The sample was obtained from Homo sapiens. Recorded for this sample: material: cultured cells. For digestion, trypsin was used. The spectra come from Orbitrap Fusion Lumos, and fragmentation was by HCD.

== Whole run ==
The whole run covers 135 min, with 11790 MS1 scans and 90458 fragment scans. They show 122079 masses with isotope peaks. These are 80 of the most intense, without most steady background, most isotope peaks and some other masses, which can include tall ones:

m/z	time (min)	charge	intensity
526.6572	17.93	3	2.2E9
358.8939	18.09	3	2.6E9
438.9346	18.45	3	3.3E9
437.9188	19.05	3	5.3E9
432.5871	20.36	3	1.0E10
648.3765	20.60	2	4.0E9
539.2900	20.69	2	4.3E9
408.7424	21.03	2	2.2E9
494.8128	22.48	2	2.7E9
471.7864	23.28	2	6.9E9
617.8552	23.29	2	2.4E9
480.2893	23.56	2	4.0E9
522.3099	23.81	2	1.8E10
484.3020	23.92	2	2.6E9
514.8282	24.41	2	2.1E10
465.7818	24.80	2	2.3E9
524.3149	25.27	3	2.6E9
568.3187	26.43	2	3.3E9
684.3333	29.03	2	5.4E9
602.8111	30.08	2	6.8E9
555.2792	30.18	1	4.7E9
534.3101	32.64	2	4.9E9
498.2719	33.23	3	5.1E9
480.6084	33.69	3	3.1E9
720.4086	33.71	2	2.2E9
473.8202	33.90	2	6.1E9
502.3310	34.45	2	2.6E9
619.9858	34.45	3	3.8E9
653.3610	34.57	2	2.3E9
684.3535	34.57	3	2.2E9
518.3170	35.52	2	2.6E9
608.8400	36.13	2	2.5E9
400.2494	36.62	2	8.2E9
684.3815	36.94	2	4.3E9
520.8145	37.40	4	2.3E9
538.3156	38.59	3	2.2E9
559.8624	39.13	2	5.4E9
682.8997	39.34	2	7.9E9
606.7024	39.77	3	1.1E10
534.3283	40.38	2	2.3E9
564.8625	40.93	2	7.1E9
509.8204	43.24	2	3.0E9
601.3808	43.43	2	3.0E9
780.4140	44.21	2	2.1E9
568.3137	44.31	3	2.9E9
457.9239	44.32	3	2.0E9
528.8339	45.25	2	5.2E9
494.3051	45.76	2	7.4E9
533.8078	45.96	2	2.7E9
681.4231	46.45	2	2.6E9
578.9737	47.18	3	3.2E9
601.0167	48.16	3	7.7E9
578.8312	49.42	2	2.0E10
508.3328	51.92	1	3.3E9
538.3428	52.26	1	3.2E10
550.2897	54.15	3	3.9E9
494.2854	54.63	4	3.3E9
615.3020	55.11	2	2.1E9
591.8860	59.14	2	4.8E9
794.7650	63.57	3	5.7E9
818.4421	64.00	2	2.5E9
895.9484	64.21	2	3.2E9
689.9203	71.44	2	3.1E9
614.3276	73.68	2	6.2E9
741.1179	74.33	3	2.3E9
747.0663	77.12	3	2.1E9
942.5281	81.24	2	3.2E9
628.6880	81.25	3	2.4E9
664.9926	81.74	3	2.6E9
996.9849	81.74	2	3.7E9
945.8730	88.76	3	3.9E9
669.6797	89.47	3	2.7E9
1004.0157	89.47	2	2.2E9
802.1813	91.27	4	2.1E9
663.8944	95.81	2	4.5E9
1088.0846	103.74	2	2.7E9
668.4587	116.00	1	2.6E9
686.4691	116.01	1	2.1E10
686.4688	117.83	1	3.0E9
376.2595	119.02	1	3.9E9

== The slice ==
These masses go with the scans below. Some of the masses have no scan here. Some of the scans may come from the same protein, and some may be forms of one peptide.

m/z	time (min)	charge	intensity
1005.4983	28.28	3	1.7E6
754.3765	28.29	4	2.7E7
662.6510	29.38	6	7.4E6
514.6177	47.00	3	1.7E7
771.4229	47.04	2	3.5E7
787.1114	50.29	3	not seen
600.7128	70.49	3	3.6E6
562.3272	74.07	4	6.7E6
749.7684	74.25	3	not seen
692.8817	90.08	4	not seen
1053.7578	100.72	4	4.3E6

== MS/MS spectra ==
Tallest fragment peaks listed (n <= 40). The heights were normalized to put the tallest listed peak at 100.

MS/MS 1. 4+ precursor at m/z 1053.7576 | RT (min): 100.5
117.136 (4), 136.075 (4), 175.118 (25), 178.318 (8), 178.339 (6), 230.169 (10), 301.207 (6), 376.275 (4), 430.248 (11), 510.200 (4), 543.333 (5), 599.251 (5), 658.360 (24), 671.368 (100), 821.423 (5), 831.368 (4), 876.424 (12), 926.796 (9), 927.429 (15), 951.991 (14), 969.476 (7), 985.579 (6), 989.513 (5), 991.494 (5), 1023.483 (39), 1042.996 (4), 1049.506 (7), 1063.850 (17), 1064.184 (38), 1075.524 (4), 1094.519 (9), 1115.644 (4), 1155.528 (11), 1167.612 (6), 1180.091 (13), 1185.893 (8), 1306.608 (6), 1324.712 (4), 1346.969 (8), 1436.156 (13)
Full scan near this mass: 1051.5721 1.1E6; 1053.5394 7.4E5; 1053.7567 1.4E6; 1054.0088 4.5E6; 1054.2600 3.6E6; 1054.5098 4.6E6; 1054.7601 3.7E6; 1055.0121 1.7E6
Proposed sequence: (tmt)-AEIDYSDAPDEFRDPLMDTLMTDPVRLPSGTIMDR
How sure: fairly high
Fragment annotation: 136.075 (imm(Y)), 175.118 (y1), 230.169 (intact tag), 301.207 (b1), 430.248 (b2), 543.333 (b3), 658.360 (b4), 671.368 (y12++), 821.423 (b5), 876.424 (y8), 927.429 (b14++), 951.991 (y17++), 969.476 (y25+++), 989.513 (y9), 1023.483 (b7), 1049.506 (precursor-NH3++++), 1063.850 (y28+++), 1064.184 (y28+++ M+1), 1094.519 (b8), 1155.528 (b18++), 1180.091 (y21++), 1306.608 (b10), 1324.712 (y12-NH3), 1436.156 (b23++)

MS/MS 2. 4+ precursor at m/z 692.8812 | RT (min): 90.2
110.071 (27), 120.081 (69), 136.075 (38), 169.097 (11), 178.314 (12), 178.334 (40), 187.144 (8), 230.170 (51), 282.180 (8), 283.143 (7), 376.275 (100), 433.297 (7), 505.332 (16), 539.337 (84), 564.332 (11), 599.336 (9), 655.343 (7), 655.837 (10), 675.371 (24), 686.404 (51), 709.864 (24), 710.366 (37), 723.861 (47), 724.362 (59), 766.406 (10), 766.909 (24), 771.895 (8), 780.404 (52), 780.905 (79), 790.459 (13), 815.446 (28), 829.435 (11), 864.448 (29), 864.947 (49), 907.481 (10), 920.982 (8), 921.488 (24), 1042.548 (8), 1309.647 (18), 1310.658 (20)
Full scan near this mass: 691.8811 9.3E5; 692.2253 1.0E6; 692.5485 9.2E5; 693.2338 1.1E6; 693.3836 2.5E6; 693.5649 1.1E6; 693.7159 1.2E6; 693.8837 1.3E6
Proposed sequence: FK(tmt)IGDQEFDHLPALLEFYK(tmt)
How sure: high
Fragment annotation: 110.071 (imm(H)), 120.081 (imm(F)), 136.075 (imm(Y)), 169.097 (int(PA)), 230.170 (intact tag), 282.180 (int(LPA)), 376.275 (y1), 505.332 (b2), 539.337 (y2), 686.404 (y3), 723.861 (b10++), 724.362 (b10++ M+1), 771.895 (b11-NH3++), 780.404 (b11++), 780.905 (b11++ M+1), 790.459 (b5), 815.446 (y4), 864.448 (b13++), 864.947 (b13++ M+1), 920.982 (b14++), 1309.647 (b9), 1310.658 (b9 M+1)

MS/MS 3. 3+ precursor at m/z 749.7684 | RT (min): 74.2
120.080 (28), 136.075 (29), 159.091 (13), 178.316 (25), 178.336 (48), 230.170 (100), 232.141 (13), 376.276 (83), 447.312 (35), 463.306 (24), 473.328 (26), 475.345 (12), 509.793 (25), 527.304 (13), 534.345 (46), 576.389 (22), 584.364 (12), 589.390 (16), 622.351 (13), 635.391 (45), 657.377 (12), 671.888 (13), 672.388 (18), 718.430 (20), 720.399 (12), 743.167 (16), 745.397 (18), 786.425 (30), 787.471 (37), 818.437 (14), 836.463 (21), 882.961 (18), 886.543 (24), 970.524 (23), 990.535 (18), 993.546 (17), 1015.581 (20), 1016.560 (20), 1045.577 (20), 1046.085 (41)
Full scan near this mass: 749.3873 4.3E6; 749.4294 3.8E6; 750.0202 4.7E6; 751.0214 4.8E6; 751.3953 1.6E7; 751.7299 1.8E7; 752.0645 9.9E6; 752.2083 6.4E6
Proposed sequence: (tmt)-SYSK(tmt)ELFEEVISK(tmt) selected as M+1
How sure: high
Fragment annotation: 120.080 (imm(F)), 136.075 (imm(Y)), 230.170 (intact tag), 376.276 (y1), 463.306 (y2), 527.304 (b5++), 576.389 (y3), 657.377 (b7++), 786.425 (b9++), 787.471 (y5-NH3)

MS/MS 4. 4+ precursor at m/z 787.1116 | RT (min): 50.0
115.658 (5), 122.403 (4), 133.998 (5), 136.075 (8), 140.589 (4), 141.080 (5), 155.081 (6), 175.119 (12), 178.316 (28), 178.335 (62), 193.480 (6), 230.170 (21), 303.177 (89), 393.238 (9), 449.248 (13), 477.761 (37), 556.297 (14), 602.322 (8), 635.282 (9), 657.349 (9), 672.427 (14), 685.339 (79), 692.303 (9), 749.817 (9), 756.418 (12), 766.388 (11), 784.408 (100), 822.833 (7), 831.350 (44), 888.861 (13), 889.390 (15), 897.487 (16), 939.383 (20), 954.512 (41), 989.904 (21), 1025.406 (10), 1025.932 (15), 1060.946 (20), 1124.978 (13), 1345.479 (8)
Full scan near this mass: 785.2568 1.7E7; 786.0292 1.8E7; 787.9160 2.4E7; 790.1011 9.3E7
Proposed sequence: (tmt)-YYEVLGAAATTDYN(deam)NNHEGREEDQR
How sure: fairly high
Other possibilities: (tmt)-YYEVLGAAATTDYNN(deam)NHEGREEDQR [very low]
Fragment annotation (first sequence): 136.075 (imm(Y)), 175.119 (y1), 230.170 (intact tag), 303.177 (y2), 393.238 (b1), 556.297 (b2), 635.282 (y10++), 657.349 (a3), 685.339 (b3), 692.303 (y11++), 749.817 (y12++), 756.418 (a4), 784.408 (b4), 822.833 (y13-NH3++), 831.350 (y13++), 888.861 (y14++), 897.487 (b5), 939.383 (y15++), 954.512 (b6), 989.904 (y16++), 1060.946 (y18++), 1124.978 (y20++)

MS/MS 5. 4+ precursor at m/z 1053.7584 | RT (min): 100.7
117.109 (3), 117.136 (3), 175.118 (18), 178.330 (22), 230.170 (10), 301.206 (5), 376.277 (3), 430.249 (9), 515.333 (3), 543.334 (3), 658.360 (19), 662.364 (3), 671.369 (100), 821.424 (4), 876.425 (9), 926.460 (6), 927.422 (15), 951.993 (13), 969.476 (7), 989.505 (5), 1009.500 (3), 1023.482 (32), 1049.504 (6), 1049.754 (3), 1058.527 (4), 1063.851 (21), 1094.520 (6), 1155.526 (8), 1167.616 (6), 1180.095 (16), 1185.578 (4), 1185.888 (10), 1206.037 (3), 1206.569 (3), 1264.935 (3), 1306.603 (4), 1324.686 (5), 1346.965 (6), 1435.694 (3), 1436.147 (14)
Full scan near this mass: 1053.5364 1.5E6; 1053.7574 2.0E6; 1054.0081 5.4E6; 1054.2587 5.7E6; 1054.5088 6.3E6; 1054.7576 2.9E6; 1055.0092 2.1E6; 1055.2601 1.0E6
Same precursor as scan 1 and at about the same time. Shared peaks include that scan's y1, y8, y9, y12++, y17++, y21++, y25+++ and y28+++.
Proposed sequence: (tmt)-AEIDYSDAPDEFRDPLMDTLMTDPVRLPSGTIMDR
How sure: high
Fragment annotation: 175.118 (y1), 230.170 (intact tag), 301.206 (b1), 430.249 (b2), 515.333 (a3), 543.334 (b3), 658.360 (b4), 662.364 (y12-H2O++), 671.369 (y12++), 821.424 (b5), 876.425 (y8), 926.460 (y24+++), 927.422 (b14++), 951.993 (y17++), 969.476 (y25+++), 989.505 (y9), 1009.500 (y18++), 1023.482 (b7), 1049.504 (precursor-NH3++++), 1049.754 (precursor-NH3++++ M+1), 1063.851 (y28+++), 1094.520 (b8), 1155.526 (b18++), 1180.095 (y21++), 1206.037 (b19++), 1306.603 (b10), 1436.147 (b23++)

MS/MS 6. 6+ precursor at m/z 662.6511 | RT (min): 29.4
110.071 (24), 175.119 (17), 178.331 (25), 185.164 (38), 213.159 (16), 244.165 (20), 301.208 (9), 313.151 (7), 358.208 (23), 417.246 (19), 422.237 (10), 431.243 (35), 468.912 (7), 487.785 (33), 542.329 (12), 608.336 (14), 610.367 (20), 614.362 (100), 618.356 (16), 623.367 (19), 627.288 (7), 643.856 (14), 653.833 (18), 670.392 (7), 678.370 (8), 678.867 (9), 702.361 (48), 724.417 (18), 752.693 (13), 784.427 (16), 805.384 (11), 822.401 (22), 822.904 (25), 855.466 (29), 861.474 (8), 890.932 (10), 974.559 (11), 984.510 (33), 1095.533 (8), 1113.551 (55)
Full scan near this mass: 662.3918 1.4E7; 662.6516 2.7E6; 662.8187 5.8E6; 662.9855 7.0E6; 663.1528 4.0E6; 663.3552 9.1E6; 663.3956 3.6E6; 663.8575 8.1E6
Proposed sequence: (tmt)-APPQTHLPSGASSGTGSASATHGGGS(ph)PPGTRGPGASVHDR
How sure: medium
Fragment annotation: 110.071 (imm(H)), 175.119 (y1), 301.208 (b1), 313.151 (int(PSGA)), 422.237 (b6-H2O++), 431.243 (b6++), 487.785 (b7++), 608.336 (b10++), 623.367 (b4), 643.856 (b11++), 653.833 (y13++), 678.370 (b12-H2O++), 678.867 (b12-NH3++), 702.361 (y14++), 724.417 (b5), 822.401 (y18-H3PO4++), 822.904 (y18-H3PO4++ M+1), 861.474 (b6), 890.932 (y19-H3PO4++), 974.559 (b7)

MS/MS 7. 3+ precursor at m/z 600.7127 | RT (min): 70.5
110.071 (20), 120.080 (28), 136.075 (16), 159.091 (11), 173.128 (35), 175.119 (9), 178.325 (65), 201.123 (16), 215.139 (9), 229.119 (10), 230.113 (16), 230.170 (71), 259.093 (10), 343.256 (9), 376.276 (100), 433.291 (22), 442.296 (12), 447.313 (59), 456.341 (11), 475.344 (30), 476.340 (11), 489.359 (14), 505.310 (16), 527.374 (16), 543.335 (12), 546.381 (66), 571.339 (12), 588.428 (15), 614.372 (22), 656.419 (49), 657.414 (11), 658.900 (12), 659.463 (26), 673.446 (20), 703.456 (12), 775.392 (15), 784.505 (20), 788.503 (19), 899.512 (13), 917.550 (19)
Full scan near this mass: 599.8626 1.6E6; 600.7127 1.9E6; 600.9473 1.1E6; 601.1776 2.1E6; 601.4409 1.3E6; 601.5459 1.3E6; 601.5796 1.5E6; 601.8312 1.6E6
Proposed sequence: LLAEK(tmt)VEEIVAK(tmt)
How sure: high
Fragment annotation: 230.170 (intact tag), 376.276 (y1), 433.291 (b6-H2O++), 442.296 (b6++), 447.313 (y2), 546.381 (y3), 571.339 (b8++), 657.414 (int(AEK(tmt)V)), 659.463 (y4), 784.505 (b5), 788.503 (y5), 917.550 (y6)

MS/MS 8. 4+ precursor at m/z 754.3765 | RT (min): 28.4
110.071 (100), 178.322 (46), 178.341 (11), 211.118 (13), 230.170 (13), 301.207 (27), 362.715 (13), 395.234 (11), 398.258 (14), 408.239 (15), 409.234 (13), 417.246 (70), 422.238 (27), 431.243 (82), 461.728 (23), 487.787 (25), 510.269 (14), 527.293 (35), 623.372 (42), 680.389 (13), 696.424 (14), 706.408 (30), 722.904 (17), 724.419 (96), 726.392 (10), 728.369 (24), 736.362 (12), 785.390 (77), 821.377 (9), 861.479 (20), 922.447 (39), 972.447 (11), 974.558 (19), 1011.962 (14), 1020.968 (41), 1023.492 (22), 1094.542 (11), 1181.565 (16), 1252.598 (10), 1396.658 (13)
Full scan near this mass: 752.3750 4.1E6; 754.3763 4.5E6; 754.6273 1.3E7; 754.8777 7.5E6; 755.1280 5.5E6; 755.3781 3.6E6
Proposed sequence: (tmt)-APPQTHLPSGASSGTGSASATHGGGSPPGTR
How sure: high
Fragment annotation: 110.071 (imm(H)), 230.170 (intact tag), 301.207 (b1), 398.258 (b2), 422.238 (b6-H2O++), 431.243 (b6++), 461.728 (y10++), 487.787 (b7++), 510.269 (y5-NH3), 527.293 (y5), 623.372 (b4), 696.424 (a5), 706.408 (b5-H2O), 724.419 (b5), 728.369 (y8), 785.390 (y9), 821.377 (y19++), 861.479 (b6), 922.447 (y10), 972.447 (y23++), 974.558 (b7), 1011.962 (y24-H2O++), 1020.968 (y24++), 1023.492 (y11), 1094.542 (y12), 1181.565 (y13), 1252.598 (y14), 1396.658 (y16)

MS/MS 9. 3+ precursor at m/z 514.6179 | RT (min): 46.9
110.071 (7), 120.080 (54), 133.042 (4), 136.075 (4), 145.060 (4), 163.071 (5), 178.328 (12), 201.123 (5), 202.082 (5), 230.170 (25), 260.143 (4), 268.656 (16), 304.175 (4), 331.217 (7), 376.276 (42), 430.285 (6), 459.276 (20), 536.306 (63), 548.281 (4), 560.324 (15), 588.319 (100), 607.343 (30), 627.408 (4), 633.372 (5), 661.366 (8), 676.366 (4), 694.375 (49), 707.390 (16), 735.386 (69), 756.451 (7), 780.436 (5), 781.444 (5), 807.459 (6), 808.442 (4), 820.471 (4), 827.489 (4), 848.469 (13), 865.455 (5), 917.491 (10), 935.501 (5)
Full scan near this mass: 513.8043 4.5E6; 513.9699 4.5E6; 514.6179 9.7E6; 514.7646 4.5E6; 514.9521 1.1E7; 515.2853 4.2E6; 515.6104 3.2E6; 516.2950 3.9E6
Proposed sequence: (tmt)-TQEFLSAC(cam)K(tmt)
How sure: high
Fragment annotation: 120.080 (imm(F)), 133.042 (imm(C(cam))), 201.123 (int(LS)), 230.170 (intact tag), 260.143 (y2-NH3++), 268.656 (y2++), 304.175 (y3++), 331.217 (b1), 376.276 (y1), 459.276 (b2), 536.306 (y2), 560.324 (a3), 588.319 (b3), 607.343 (y3), 676.366 (y4-H2O), 694.375 (y4), 707.390 (a4), 735.386 (b4), 807.459 (y5), 820.471 (a5), 848.469 (b5), 917.491 (b6-H2O), 935.501 (b6)

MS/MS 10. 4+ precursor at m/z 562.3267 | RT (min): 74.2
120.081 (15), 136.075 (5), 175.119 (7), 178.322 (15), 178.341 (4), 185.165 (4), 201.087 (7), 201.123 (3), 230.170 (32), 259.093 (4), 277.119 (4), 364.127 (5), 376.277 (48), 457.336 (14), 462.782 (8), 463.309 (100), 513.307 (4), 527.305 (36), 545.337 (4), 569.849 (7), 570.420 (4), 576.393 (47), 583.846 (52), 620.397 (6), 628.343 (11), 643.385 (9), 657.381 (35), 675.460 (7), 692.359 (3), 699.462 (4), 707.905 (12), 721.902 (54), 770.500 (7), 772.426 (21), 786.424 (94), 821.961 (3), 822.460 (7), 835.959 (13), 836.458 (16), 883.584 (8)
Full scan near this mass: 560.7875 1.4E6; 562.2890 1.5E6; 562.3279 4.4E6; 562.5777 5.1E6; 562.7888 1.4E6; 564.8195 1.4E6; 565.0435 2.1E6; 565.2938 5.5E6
Proposed sequence: (tmt)-SYSK(tmt)ELFEEVISK(tmt)
How sure: high
Fragment annotation: 120.081 (imm(F)), 136.075 (imm(Y)), 201.123 (int(IS)), 230.170 (intact tag), 259.093 (int(EE)), 277.119 (int(FE)), 376.277 (y1), 462.782 (b4++), 463.309 (y2), 527.305 (b5++), 576.393 (y3), 583.846 (b6++), 657.381 (b7++), 675.460 (y4), 721.902 (b8++), 786.424 (b9++), 835.959 (b10++), 836.458 (b10++ M+1)

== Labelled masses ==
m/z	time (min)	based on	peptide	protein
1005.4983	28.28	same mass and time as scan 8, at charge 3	(tmt)-APPQTHLPSGASSGTGSASATHGGGSPPGTR	BAG6
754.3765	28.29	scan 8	(tmt)-APPQTHLPSGASSGTGSASATHGGGSPPGTR	BAG6
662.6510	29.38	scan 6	(tmt)-APPQTHLPSGASSGTGSASATHGGGS(ph)PPGTRGPGASVHDR (uncertain)	BAG6, if the peptide is right
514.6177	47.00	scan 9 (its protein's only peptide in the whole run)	(tmt)-TQEFLSAC(cam)K(tmt)	STX5 (rests on one peptide)
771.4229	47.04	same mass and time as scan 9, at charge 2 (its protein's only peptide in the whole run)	(tmt)-TQEFLSAC(cam)K(tmt)	STX5 (rests on one peptide)
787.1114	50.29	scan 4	(tmt)-YYEVLGAAATTDYN(deam)NNHEGREEDQR (site uncertain)	BAG6
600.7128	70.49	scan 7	LLAEK(tmt)VEEIVAK(tmt)	UBE4B
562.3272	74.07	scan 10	(tmt)-SYSK(tmt)ELFEEVISK(tmt)	UBE4B
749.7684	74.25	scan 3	(tmt)-SYSK(tmt)ELFEEVISK(tmt) selected as M+1	UBE4B
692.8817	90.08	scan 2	FK(tmt)IGDQEFDHLPALLEFYK(tmt)	CRKL
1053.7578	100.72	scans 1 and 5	(tmt)-AEIDYSDAPDEFRDPLMDTLMTDPVRLPSGTIMDR	UBE4B

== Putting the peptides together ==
- Scans 1, 3, 5, 7 and 10: 3 peptides of Ubiquitin conjugation factor E4 B (UBE4B, O95155). These scans cover residues 1177-1189, 1206-1217 and 1221-1255 of its 1302 residues.
- Scans 4 and 8: 2 peptides of Large proline-rich protein BAG6 (BAG6, P46379). These scans cover residues 88-118 and 297-321 of its 1132 residues. Scan 6 may belong here too.